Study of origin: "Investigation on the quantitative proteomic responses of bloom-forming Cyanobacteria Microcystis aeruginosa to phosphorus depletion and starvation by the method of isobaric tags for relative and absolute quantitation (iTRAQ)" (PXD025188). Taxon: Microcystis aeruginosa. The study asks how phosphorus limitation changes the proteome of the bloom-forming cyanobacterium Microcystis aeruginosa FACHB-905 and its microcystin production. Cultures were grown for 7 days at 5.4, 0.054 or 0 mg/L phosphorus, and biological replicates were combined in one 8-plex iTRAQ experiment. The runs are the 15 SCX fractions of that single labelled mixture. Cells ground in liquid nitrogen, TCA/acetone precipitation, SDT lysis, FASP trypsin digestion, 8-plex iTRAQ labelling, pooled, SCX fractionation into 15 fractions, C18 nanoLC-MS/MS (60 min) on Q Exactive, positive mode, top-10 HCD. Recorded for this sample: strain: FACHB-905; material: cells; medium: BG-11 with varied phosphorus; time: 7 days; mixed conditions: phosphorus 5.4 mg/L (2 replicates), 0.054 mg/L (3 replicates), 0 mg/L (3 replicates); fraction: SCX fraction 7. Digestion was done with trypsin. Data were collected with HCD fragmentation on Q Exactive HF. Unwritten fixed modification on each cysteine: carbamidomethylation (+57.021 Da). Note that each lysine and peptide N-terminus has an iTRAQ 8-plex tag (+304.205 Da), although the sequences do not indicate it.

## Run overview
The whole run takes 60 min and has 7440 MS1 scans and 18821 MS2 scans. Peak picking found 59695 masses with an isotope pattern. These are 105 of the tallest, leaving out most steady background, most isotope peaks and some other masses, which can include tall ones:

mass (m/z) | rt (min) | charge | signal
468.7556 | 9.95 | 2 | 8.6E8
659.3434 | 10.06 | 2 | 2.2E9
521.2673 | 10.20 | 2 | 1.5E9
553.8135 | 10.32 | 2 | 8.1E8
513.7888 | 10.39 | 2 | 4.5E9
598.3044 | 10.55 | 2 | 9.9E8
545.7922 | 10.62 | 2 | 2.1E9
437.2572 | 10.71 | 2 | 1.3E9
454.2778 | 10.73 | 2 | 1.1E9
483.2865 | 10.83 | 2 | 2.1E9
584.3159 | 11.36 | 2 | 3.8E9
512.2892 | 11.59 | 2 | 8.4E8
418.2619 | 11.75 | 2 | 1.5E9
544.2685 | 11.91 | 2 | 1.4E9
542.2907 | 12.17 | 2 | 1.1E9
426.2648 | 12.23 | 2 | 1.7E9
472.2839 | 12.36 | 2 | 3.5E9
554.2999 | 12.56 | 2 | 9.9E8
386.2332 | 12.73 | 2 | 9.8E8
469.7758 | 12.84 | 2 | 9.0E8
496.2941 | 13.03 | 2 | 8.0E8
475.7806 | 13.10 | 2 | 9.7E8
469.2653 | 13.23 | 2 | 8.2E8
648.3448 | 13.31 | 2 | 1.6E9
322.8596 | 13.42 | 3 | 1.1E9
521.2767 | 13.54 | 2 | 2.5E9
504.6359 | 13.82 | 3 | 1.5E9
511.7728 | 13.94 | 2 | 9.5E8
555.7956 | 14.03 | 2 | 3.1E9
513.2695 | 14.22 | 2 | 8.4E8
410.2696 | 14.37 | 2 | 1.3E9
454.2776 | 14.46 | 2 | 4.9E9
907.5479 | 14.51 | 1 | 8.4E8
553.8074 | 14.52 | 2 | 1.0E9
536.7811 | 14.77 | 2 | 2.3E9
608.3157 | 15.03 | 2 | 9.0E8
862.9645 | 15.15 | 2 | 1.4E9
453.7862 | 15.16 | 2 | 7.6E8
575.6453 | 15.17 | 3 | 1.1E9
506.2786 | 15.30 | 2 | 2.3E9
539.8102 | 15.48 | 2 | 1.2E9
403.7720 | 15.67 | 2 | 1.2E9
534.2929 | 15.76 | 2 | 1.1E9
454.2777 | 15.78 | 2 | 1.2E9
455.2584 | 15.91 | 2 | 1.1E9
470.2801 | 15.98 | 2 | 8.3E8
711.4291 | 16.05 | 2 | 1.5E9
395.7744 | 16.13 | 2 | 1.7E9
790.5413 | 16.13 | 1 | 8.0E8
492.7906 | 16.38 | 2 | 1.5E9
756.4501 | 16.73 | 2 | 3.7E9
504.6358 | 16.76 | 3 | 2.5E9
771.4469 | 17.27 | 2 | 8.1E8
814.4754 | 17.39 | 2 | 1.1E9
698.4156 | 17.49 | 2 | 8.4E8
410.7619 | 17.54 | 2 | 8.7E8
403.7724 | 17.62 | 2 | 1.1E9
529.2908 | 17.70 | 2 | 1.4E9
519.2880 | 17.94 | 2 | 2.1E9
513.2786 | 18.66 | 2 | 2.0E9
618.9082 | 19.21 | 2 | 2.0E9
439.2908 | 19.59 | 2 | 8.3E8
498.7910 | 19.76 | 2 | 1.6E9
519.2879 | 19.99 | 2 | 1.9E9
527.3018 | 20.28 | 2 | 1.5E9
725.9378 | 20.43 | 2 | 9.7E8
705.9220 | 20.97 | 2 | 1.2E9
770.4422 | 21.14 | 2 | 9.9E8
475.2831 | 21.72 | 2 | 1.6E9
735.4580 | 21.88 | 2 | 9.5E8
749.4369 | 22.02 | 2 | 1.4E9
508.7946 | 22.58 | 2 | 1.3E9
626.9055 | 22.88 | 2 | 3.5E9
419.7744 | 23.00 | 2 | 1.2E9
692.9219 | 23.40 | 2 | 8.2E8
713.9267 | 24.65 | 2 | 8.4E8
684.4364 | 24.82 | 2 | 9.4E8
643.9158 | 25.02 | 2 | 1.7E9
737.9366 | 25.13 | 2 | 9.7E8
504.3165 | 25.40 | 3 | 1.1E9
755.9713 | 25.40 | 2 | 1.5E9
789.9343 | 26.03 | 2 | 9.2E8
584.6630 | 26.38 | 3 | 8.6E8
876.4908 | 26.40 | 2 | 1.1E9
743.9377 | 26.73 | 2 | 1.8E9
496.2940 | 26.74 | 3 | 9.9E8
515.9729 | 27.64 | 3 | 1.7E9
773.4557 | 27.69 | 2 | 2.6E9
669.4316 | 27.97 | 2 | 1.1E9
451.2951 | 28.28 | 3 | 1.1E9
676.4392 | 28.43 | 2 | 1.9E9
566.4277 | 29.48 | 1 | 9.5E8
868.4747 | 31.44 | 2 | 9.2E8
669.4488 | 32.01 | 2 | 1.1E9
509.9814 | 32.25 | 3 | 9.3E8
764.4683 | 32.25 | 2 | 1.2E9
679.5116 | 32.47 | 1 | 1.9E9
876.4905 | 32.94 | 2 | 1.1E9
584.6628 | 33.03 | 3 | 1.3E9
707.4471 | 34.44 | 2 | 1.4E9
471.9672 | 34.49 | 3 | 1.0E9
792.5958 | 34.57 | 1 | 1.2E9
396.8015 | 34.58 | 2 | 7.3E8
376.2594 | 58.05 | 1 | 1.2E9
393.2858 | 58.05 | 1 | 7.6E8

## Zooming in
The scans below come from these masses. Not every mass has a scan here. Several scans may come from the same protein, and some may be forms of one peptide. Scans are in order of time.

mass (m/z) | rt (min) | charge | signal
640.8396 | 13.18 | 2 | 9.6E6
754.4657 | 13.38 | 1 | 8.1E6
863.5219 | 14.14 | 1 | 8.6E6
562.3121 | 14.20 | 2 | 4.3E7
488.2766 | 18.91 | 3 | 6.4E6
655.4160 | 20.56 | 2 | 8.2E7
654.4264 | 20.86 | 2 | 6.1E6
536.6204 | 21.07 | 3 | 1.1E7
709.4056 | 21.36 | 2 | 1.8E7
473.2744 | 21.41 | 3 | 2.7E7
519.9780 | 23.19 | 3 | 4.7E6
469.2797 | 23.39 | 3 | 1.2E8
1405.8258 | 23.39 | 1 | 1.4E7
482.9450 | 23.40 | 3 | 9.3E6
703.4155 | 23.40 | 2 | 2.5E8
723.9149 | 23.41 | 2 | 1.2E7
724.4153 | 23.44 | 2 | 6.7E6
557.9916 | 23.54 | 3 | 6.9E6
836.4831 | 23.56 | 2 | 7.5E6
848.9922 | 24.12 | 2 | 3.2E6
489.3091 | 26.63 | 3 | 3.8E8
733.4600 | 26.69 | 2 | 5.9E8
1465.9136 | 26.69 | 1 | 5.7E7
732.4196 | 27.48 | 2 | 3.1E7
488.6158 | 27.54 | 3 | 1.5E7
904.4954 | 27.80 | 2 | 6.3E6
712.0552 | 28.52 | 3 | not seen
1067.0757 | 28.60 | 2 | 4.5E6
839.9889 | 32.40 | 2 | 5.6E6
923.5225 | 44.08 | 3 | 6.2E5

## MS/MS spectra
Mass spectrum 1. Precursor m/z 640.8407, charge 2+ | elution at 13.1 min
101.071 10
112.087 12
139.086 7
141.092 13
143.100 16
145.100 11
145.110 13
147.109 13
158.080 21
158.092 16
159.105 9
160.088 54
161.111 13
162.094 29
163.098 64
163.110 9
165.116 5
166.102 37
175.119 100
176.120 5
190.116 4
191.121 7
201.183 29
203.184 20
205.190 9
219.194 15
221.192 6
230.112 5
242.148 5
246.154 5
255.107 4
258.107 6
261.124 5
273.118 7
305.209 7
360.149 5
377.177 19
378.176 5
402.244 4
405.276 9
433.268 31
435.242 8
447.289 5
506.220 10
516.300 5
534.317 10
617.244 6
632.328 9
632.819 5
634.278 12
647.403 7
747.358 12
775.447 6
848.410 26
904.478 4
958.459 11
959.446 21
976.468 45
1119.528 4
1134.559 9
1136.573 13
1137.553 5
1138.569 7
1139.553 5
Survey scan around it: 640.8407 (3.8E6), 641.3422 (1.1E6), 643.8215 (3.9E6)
Rank 1: QTLQESDR - 95%
Peak labels: y1 (175.119), y3 (377.177), y4 (506.220), y5 (634.278), y6 (747.358), y7 (848.410), b1 (433.268), b2 (534.317), b3 (647.403), y1-NH3 (158.092), y2-NH3 (273.118), y3-NH3 (360.149), a1 (405.276), precursor-NH3^2 (632.328), imm. Q (101.071), imm. R-NH3 (112.087), y1 13C (176.120)

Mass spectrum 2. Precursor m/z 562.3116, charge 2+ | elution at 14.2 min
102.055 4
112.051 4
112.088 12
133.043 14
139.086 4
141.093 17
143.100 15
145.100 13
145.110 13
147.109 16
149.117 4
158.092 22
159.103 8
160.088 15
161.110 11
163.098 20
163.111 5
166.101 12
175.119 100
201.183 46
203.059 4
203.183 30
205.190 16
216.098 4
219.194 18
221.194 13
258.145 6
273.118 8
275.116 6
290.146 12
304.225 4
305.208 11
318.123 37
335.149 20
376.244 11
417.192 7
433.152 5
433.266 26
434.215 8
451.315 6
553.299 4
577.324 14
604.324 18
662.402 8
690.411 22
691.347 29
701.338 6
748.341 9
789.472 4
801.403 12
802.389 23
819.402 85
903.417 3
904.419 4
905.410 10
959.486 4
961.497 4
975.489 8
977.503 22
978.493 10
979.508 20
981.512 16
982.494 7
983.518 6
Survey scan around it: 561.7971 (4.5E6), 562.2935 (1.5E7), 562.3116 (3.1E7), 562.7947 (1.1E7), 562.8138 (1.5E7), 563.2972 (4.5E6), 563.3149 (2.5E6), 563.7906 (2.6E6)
Rank 1: QSGLVCR - 99%
Peak labels: y1 (175.119), y2 (335.149), y3 (434.215), y5 (604.324), y6 (691.347), b1 (433.266), b3 (577.324), b4 (690.411), b5 (789.472), y1-NH3 (158.092), y2-NH3 (318.123), y3-NH3 (417.192), precursor-H2O^2 (553.299), internal-SGL (258.145), imm. R-NH3 (112.088), imm. C(cam) (133.043)

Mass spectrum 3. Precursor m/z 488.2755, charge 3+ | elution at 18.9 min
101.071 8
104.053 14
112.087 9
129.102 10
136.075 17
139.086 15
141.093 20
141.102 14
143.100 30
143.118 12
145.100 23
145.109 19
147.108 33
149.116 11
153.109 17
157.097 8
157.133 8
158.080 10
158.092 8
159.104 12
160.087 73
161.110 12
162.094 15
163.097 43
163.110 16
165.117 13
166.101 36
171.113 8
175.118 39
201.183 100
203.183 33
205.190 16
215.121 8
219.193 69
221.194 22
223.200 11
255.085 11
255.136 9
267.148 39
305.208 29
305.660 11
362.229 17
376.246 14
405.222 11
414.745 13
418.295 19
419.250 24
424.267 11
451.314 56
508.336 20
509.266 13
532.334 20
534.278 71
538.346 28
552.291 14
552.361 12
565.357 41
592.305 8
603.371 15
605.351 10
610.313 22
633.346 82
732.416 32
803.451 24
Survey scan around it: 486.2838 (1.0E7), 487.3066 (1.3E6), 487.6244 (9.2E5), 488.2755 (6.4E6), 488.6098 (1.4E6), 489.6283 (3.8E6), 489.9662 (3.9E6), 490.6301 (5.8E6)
Rank 1: GM(ox)TMAISK - 90%
Peak labels: y1 (451.314), y2 (538.346), b1 (362.229), b2 (509.266), b3 (610.313), b3-H2O (592.305), imm. M (104.053), whole tag (305.208)

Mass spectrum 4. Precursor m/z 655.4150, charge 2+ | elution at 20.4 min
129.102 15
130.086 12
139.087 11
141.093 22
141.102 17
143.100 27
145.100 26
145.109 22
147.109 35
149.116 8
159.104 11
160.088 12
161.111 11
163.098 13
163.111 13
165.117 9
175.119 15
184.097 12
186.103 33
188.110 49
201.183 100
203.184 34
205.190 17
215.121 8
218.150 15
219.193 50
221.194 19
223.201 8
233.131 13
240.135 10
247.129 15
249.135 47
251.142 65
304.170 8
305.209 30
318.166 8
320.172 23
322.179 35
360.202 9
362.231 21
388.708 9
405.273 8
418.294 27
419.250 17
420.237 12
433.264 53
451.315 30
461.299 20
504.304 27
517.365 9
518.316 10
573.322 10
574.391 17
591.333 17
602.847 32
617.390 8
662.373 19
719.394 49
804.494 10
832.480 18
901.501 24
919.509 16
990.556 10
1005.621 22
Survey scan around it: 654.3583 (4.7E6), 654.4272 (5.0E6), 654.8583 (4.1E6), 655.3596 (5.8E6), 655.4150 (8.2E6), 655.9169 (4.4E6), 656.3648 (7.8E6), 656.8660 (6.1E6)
Rank 1: unidentified

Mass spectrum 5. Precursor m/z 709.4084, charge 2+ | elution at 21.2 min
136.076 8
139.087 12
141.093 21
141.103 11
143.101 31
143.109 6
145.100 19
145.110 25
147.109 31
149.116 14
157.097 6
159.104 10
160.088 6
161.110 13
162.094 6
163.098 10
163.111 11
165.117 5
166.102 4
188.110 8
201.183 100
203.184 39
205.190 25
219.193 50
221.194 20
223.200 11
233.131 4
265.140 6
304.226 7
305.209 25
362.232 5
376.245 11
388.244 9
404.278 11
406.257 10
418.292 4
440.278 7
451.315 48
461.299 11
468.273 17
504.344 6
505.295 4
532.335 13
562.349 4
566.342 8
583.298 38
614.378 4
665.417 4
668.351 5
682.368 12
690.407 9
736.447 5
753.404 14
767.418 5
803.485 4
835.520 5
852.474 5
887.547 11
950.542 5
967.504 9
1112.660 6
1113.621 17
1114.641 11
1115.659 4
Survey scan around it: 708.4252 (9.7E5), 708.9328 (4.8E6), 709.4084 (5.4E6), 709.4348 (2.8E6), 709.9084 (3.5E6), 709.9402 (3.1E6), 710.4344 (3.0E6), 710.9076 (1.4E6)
Rank 1: YDVAVDK - 99%
Peak labels: y1 (451.315), y2 (566.342), y3 (665.417), y4 (736.447), y5 (835.520), y6 (950.542), b1 (468.273), b2 (583.298), b3 (682.368), b4 (753.404), b5 (852.474), b6 (967.504), a1 (440.278), imm. Y (136.076), whole tag (305.209)

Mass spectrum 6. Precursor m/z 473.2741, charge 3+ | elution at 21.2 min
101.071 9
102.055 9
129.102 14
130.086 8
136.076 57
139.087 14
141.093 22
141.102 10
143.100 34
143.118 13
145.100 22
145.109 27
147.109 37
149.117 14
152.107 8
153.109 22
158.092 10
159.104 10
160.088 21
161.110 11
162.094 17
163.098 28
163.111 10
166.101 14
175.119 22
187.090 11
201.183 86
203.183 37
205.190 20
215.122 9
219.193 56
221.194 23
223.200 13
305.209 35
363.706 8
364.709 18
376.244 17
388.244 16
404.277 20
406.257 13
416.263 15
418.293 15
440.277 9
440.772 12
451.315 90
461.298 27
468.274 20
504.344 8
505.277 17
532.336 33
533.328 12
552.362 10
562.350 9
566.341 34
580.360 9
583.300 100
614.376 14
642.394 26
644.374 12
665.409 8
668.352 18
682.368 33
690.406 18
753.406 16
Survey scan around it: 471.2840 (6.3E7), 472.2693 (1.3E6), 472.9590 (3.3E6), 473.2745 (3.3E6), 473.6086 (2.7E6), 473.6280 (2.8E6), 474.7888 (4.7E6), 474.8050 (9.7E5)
The same neutral mass as scan 5, in a different charge state and at about the same time. Recurring here: scan 5's b1, b2, b3, b4, y1, y2 and y3.
Rank 1: YDVAVDK - 98%
Peak labels: y1 (451.315), y2 (566.341), y3 (665.409), b1 (468.274), b2 (583.300), b3 (682.368), b4 (753.406), a1 (440.277), imm. Y (136.076), whole tag (305.209)

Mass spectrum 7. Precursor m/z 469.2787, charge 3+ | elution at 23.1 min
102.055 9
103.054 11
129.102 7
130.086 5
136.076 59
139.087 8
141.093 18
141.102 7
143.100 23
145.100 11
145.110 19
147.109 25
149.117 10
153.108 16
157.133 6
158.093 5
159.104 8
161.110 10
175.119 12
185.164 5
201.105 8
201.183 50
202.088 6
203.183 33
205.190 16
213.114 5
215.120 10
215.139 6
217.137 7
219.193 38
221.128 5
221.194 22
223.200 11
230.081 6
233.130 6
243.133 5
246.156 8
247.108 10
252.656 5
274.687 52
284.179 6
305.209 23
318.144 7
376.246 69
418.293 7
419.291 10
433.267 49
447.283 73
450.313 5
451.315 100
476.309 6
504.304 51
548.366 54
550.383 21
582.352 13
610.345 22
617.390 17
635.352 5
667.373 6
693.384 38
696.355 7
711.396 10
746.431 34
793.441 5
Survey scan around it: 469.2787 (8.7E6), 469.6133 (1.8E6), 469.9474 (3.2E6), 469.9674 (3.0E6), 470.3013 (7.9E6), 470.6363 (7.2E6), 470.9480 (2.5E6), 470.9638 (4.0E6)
Rank 1: AAYTFPK - 98%
Peak labels: y1 (451.315), y2 (548.366), y2^2 (274.687), b1 (376.246), b2 (447.283), b3 (610.345), b4 (711.396), b4-H2O (693.384), a2 (419.291), a3 (582.352), imm. Y (136.076), whole tag (305.209)

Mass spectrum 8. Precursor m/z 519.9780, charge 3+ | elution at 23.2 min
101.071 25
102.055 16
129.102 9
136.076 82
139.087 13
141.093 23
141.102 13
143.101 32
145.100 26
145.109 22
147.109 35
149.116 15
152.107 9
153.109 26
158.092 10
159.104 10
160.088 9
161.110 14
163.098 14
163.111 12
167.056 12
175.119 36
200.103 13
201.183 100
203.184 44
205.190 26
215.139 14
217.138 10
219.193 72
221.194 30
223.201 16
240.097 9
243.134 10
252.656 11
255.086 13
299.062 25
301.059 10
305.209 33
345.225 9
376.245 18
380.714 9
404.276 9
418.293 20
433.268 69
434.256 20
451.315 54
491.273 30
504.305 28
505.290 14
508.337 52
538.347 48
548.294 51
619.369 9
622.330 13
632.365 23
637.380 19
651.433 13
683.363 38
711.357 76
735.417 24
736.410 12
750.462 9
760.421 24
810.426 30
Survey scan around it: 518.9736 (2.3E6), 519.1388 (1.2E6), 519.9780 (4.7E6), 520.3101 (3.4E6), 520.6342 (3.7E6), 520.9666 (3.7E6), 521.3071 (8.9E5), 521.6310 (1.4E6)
Rank 1: QAQQFLSK - 99%
Peak labels: y1 (451.315), y2 (538.347), y3 (651.433), b1 (433.268), b2 (504.305), b3 (632.365), b4 (760.421), imm. Q (101.071), whole tag (305.209)

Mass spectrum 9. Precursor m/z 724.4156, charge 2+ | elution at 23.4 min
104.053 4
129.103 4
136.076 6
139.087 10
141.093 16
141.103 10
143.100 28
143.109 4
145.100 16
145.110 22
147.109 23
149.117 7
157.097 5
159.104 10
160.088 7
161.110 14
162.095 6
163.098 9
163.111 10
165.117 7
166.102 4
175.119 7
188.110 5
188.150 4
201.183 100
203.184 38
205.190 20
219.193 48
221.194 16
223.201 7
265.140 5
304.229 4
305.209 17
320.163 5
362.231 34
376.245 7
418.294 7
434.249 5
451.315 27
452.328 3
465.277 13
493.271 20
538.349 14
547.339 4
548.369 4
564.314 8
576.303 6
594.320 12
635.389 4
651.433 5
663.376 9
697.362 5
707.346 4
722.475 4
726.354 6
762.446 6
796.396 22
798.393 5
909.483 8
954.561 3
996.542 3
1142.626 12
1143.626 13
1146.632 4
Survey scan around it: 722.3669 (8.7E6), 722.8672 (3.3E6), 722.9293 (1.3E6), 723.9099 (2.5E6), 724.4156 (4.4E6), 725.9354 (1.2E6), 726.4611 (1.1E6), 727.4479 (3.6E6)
Rank 1: GMTMAISK picked at isotope +1 - 99%
Peak labels: y1 (451.315), y2 (538.349), y3 (651.433), y4 (722.475), y6 (954.561), b1 (362.231), b2 (493.271), b3 (594.320), b5 (796.396), b6 (909.483), b3-H2O (576.303), b4-H2O (707.346), a2 (465.277), imm. M (104.053), whole tag (305.209)

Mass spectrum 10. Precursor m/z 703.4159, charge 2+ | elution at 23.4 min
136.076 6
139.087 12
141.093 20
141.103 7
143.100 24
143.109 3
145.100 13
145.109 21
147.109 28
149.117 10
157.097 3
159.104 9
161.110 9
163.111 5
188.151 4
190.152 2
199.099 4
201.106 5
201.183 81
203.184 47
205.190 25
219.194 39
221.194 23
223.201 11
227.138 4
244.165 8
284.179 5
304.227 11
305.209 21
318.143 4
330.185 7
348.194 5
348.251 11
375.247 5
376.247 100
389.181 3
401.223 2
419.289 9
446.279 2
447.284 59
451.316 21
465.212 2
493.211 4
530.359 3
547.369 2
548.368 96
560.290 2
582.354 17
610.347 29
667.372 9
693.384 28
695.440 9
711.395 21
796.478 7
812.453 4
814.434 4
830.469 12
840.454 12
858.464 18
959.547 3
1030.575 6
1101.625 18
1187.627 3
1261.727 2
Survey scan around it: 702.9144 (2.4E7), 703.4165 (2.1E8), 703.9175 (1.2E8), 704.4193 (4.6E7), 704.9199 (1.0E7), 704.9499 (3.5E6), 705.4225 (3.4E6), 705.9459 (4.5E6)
The same neutral mass as scan 7, in a different charge state and at about the same time. Shared peaks include that scan's b1, b2, b3, b4, y1 and y2.
Rank 1: AAYTFPK - 99%
Peak labels: y1 (451.316), y2 (548.368), y3 (695.440), y4 (796.478), y5 (959.547), y6 (1030.575), b1 (376.247), b2 (447.284), b3 (610.347), b4 (711.395), b5 (858.464), y2-H2O (530.359), b4-H2O (693.384), b5-H2O (840.454), a1 (348.251), a2 (419.289), a3 (582.354), a5 (830.469), imm. Y (136.076), whole tag (305.209)

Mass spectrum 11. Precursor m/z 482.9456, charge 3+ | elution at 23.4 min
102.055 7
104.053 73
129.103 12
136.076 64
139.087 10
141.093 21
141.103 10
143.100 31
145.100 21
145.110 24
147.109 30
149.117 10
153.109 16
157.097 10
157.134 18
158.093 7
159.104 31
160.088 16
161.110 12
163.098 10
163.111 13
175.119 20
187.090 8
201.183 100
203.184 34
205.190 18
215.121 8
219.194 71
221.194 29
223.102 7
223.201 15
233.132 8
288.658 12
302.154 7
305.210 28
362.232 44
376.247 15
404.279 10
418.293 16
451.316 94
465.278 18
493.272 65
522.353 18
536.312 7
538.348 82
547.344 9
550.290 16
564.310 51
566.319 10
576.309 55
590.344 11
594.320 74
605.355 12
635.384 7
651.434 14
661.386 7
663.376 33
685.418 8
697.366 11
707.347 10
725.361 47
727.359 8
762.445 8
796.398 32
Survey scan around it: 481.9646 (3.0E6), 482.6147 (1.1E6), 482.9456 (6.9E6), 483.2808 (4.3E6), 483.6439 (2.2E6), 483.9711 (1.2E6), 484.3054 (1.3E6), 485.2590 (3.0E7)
Against scan 3, the neutral mass is about 15.99 Da lighter. Recurring here: scan 3's b1, y1 and y2. Shifted by that mass: scan 3's b2 to 493.272, b3 to 594.320.
Rank 1: GMTMAISK - 99%
Peak labels: y1 (451.316), y2 (538.348), y3 (651.434), b1 (362.232), b2 (493.272), b3 (594.320), b4 (725.361), b5 (796.398), b3-H2O (576.309), b4-H2O (707.347), a2 (465.278), a4 (697.366), imm. M (104.053), whole tag (305.210)

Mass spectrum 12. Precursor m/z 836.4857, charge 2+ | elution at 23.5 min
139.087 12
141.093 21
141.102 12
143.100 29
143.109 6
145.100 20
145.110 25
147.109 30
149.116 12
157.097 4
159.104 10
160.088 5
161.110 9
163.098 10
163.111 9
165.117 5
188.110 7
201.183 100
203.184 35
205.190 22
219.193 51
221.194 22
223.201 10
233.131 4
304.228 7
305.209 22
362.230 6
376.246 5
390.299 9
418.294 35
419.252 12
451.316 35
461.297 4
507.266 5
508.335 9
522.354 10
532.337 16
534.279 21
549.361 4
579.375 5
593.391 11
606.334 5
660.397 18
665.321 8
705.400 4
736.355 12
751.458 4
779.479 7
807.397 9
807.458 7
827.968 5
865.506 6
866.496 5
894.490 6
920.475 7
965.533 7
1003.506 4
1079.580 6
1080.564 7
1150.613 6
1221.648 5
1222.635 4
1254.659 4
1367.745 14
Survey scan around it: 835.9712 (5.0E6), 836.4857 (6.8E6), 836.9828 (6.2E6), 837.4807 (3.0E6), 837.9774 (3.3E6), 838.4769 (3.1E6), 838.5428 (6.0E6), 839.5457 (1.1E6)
Rank 1: LNQFSANAAK - 99%
Peak labels: y1 (451.316), y2 (522.354), y3 (593.391), y6 (865.506), y9 (1254.659), b1 (418.294), b2 (532.337), b3 (660.397), b4 (807.458), b5 (894.490), b6 (965.533), b7 (1079.580), b8 (1150.613), b9 (1221.648), a1 (390.299), a5 (866.496), precursor-NH3^2 (827.968), whole tag (305.209)

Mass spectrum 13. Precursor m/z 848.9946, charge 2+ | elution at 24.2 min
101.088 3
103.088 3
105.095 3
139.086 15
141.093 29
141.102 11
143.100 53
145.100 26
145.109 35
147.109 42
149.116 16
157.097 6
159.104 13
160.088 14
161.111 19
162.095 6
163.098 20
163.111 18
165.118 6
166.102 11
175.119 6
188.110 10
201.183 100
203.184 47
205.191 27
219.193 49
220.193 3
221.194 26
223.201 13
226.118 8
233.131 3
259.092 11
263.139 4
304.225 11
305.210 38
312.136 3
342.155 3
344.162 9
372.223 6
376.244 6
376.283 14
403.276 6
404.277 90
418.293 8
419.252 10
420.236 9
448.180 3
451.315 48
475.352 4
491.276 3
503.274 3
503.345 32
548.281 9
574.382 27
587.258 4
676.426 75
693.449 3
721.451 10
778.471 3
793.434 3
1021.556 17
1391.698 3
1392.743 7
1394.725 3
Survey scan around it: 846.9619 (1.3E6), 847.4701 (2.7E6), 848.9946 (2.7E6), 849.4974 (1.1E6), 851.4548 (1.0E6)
Rank 1: VVAFGQDPQK - 99%
Peak labels: y1 (451.315), y3 (676.426), b1 (404.277), b2 (503.345), b3 (574.382), b4 (721.451), b5 (778.471), b7 (1021.556), a1 (376.283), a2 (475.352), internal-FGQD (448.180), whole tag (305.210)

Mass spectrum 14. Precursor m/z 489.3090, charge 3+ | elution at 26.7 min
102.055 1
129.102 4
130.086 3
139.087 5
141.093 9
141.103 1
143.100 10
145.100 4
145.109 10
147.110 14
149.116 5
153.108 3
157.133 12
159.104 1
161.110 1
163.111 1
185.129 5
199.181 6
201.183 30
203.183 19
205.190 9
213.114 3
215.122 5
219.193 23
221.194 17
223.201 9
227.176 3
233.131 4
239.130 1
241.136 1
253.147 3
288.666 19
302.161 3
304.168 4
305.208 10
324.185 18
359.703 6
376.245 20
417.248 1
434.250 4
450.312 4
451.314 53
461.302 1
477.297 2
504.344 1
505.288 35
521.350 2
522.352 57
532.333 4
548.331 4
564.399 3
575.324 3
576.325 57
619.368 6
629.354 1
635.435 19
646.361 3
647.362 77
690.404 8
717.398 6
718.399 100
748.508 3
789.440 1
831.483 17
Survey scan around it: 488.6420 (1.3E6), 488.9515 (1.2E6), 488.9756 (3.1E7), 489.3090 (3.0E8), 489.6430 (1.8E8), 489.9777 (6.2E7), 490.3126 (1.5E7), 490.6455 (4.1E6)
Rank 1: AEAAAILAK - 99%
Peak labels: y1 (451.314), y2 (522.352), y3 (635.435), b1 (376.245), b2 (505.288), b3 (576.325), b4 (647.362), b5 (718.399), b6 (831.483), y2-H2O (504.344), b4-H2O (629.354), a2 (477.297), a3 (548.331), a4 (619.368), a5 (690.404), internal-AI-CO (157.133), internal-AI (185.129), internal-IL-CO (199.181), internal-IL (227.176), imm. E (102.055)

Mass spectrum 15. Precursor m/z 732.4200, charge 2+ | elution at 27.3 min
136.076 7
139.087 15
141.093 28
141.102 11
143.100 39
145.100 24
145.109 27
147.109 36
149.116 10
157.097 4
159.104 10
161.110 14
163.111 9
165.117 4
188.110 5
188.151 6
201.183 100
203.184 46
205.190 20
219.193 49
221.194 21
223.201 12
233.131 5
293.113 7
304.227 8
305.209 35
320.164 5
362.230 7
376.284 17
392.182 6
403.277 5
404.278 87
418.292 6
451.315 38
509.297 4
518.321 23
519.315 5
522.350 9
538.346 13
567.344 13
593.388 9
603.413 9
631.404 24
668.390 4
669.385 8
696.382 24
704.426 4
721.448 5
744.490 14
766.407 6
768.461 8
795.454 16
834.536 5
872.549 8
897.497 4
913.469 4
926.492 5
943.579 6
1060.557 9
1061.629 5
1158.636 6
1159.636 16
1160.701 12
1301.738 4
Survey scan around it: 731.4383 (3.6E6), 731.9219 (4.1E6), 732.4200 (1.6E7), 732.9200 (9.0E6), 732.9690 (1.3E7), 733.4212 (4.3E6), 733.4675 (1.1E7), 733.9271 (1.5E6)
Rank 1: VYEVMSK - 99%
Peak labels: y1 (451.315), y2 (538.346), y3 (669.385), y4 (768.461), y5 (897.497), y6 (1060.557), b1 (404.278), b2 (567.344), b3 (696.382), b4 (795.454), b5 (926.492), a1 (376.284), a3 (668.390), internal-YEV (392.182), imm. Y (136.076), whole tag (305.209)

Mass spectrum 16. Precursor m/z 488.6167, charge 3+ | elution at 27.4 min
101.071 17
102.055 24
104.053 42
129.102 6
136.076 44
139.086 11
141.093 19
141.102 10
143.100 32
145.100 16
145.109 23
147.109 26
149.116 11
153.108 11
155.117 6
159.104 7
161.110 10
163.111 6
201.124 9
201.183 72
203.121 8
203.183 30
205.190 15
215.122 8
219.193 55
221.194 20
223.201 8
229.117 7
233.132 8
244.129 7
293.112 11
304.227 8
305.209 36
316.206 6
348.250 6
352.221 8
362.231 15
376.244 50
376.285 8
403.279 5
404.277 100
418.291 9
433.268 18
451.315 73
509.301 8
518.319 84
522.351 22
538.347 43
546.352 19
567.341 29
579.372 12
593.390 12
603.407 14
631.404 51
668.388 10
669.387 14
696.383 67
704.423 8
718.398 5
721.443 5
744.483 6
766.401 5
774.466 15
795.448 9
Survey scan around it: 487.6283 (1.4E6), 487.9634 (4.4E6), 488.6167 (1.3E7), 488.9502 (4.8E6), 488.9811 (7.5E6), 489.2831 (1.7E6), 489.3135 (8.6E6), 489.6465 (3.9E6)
The same neutral mass as scan 15, at another charge and at about the same time. Shared peaks include scan 15's b1, b2, b3, b4, y1, y2 and y3.
Rank 1: VYEVMSK - 99%
Peak labels: y1 (451.315), y2 (538.347), y3 (669.387), b1 (404.277), b2 (567.341), b3 (696.383), b4 (795.448), a1 (376.285), a3 (668.388), imm. E (102.055), imm. M (104.053), imm. Y (136.076), whole tag (305.209)

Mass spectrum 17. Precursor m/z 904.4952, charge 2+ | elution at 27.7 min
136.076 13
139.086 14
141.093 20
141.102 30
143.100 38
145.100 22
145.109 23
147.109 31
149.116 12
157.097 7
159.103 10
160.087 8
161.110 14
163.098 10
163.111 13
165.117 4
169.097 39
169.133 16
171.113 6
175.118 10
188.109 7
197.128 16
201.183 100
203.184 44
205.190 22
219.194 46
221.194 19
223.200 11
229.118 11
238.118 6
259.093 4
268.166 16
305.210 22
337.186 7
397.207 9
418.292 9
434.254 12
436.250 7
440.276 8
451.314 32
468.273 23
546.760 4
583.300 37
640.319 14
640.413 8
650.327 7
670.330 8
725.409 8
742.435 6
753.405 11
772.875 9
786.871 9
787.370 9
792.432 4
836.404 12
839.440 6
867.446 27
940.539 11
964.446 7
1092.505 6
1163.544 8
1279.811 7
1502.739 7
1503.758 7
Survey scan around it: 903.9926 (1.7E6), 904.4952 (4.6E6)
Rank 1: YDGLNPTGSFK picked at isotope +1 - 99%
Peak labels: y1 (451.314), y4 (742.435), y6 (940.539), b1 (468.273), b2 (583.300), b3 (640.319), b4 (753.405), b5 (867.446), y4-NH3 (725.409), a1 (440.276), imm. Y (136.076), whole tag (305.210)

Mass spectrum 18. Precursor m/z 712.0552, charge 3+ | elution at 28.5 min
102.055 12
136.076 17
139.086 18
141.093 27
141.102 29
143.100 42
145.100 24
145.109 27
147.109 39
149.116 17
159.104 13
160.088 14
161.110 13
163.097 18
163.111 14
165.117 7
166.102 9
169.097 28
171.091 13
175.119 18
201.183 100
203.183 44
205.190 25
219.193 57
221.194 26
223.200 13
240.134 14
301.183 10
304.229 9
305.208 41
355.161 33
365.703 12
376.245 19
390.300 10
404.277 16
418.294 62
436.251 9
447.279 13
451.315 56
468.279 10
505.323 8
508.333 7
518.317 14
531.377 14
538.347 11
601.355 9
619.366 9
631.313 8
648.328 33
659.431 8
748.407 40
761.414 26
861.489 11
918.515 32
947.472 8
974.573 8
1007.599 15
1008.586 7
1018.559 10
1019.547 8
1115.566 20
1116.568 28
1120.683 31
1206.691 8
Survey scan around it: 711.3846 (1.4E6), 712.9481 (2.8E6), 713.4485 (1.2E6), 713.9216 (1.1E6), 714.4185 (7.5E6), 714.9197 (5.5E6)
Rank 1: AAATELGVPAADIPTSTSR picked at isotope +2 - 99%
Peak labels: y1 (175.119), y6 (648.328), y7 (761.414), y9 (947.472), y11 (1115.566), b1 (376.245), b2 (447.279), b3 (518.317), b4 (619.366), b5 (748.407), b6 (861.489), b7 (918.515), y6-NH3 (631.313), b4-H2O (601.355), imm. E (102.055), whole tag (305.208), y11 13C (1116.568)

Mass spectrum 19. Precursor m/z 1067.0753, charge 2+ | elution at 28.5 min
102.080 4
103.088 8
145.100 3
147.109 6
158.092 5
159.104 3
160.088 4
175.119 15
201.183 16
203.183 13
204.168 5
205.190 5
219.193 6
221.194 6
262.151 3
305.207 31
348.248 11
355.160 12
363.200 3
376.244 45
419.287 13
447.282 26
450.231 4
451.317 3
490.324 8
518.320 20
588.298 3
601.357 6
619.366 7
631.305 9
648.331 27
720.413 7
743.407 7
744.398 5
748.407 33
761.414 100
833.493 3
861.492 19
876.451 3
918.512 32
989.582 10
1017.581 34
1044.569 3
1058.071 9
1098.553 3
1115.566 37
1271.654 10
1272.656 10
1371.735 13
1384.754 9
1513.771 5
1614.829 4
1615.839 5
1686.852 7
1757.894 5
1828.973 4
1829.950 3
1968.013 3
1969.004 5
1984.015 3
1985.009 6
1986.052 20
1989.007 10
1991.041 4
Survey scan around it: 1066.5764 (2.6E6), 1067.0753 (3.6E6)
Rank 1: AAATELGVPAADIPTSTSR picked at isotope +1 - 99%
Peak labels: y1 (175.119), y2 (262.151), y3 (363.200), y4 (450.231), y6 (648.331), y7 (761.414), y8 (876.451), y11 (1115.566), y13 (1271.654), y14 (1384.754), y15 (1513.771), y16 (1614.829), b1 (376.244), b2 (447.282), b3 (518.320), b4 (619.366), b5 (748.407), b6 (861.492), b7 (918.512), b8 (1017.581), b12 (1371.735), y1-NH3 (158.092), y6-NH3 (631.305), y7-H2O (743.407), y7-NH3 (744.398), y11-NH3 (1098.553), b4-H2O (601.357), a1 (348.248), a2 (419.287), a3 (490.324), a5 (720.413), precursor-NH3^2 (1058.071), internal-PAAD (355.160), y13 13C (1272.656), y16 13C (1615.839)

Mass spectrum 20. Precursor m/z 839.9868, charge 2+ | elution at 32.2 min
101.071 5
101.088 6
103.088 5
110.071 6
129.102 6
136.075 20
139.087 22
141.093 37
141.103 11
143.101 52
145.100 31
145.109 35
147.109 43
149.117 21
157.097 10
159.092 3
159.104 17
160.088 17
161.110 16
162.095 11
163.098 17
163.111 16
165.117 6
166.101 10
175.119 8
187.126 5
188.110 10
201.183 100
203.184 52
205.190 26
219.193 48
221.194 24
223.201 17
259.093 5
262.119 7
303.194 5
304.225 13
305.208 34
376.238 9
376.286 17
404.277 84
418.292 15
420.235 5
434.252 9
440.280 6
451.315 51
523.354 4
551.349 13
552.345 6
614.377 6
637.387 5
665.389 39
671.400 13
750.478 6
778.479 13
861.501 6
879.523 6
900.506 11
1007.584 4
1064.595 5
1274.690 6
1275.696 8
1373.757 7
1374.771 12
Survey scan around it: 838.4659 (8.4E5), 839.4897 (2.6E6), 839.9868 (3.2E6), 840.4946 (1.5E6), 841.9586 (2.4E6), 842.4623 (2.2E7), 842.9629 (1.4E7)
Rank 1: VFNITQGYK picked at isotope +1 - 99%
Peak labels: y1 (451.315), y2 (614.377), y3 (671.400), y5 (900.506), y8 (1274.690), b1 (404.277), b2 (551.349), b3 (665.389), b4 (778.479), b5 (879.523), b6 (1007.584), b7 (1064.595), b5-H2O (861.501), a1 (376.286), a2 (523.354), a3 (637.387), a4 (750.478), imm. Q (101.071), imm. Y (136.075), whole tag (305.208), y8 13C (1275.696)

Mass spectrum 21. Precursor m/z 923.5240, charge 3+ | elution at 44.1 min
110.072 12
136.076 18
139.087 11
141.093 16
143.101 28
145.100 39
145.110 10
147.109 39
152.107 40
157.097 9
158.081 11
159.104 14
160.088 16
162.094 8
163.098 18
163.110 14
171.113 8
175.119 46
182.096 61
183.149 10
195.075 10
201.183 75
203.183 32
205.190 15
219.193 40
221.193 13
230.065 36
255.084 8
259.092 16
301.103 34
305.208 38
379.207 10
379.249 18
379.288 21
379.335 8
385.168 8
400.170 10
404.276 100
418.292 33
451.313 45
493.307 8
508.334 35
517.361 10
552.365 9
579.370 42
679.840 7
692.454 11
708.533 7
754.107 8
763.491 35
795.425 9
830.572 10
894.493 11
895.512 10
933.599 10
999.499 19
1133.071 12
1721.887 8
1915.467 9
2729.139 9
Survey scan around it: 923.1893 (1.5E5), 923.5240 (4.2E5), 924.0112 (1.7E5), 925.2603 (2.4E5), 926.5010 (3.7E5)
Rank 1: VPMYVLAQLNTQGN(deam)GIAIAGK picked at isotope +1 - 55%; or VPMYVLAQLN(deam)TQGNGIAIAGK picked at isotope +1 - 20%; or anything else - 25%
Peak labels for the first candidate: y1 (451.313), y2 (508.334), y3 (579.370), y4 (692.454), y5 (763.491), y7 (933.599), b1 (404.276), b4 (795.425), b5 (894.493), imm. Y (136.076), whole tag (305.208)

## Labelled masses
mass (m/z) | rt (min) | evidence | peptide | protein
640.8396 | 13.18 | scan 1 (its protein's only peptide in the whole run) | QTLQESDR | Uncharacterized protein (B0JXA6) (rests on one peptide)
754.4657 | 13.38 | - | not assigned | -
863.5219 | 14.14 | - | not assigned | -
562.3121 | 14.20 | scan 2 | QSGLVCR | fbp
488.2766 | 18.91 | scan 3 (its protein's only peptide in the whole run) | GM(ox)TMAISK | thrC (rests on one peptide)
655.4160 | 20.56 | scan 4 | not assigned | -
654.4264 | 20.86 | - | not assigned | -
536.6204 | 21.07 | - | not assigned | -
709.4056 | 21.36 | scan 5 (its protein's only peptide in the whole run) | YDVAVDK | Uncharacterized protein (B0JUP4) (rests on one peptide)
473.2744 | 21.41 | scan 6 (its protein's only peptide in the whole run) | YDVAVDK | Uncharacterized protein (B0JUP4) (rests on one peptide)
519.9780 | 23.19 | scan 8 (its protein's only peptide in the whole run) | QAQQFLSK | psbY (rests on one peptide)
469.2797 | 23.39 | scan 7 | AAYTFPK | Bicarbonate transport system substrate-binding protein (B0JXJ4)
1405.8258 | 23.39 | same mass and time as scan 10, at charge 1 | AAYTFPK | Bicarbonate transport system substrate-binding protein (B0JXJ4)
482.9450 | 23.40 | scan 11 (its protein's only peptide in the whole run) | GMTMAISK | thrC (rests on one peptide)
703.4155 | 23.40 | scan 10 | AAYTFPK | Bicarbonate transport system substrate-binding protein (B0JXJ4)
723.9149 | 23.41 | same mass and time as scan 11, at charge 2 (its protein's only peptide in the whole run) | GMTMAISK | thrC (rests on one peptide)
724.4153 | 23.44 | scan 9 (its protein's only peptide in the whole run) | GMTMAISK picked at isotope +1 | thrC (rests on one peptide)
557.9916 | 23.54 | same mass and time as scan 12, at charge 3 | LNQFSANAAK | ctpA
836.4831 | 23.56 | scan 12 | LNQFSANAAK | ctpA
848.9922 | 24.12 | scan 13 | VVAFGQDPQK | CP12 polypeptide (B0JJ31)
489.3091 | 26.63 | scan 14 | AEAAAILAK | Bicarbonate transport system substrate-binding protein (B0JXJ4)
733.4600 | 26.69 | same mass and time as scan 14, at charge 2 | AEAAAILAK | Bicarbonate transport system substrate-binding protein (B0JXJ4)
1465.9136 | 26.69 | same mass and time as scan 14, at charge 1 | AEAAAILAK | Bicarbonate transport system substrate-binding protein (B0JXJ4)
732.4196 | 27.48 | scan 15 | VYEVMSK | CP12 polypeptide (B0JJ31)
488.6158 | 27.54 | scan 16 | VYEVMSK | CP12 polypeptide (B0JJ31)
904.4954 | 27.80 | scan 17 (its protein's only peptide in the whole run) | YDGLNPTGSFK picked at isotope +1 | thrC (rests on one peptide)
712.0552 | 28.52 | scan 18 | AAATELGVPAADIPTSTSR picked at isotope +2 | Bicarbonate transport system substrate-binding protein (B0JXJ4)
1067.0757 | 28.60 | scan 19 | AAATELGVPAADIPTSTSR picked at isotope +1 | Bicarbonate transport system substrate-binding protein (B0JXJ4)
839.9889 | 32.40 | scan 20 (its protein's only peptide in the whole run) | VFNITQGYK picked at isotope +1 | Peptidase S15 (B0JS24) (rests on one peptide)
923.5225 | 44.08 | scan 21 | VPMYVLAQLNTQGN(deam)GIAIAGK picked at isotope +1 (uncertain) | Bicarbonate transport system substrate-binding protein (B0JXJ4), if the peptide is right

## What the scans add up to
- Scans 3, 9, 11 and 17: 2 peptides of Threonine synthase (thrC, B0JJ51). These scans cover residues 70-80 and 83-90 of its 369 residues.
- Scans 7, 10, 14, 18 and 19: 3 peptides of Bicarbonate transport system substrate-binding protein (MAE_19990, B0JXJ4). These scans cover residues 191-197, 310-318 and 407-425 of its 452 residues. Scan 21 may belong here too.
- Scans 13, 15 and 16: 2 peptides of CP12 polypeptide (MAE_59170, B0JJ31). These scans cover residues 52-61 and 64-70 of its 197 residues.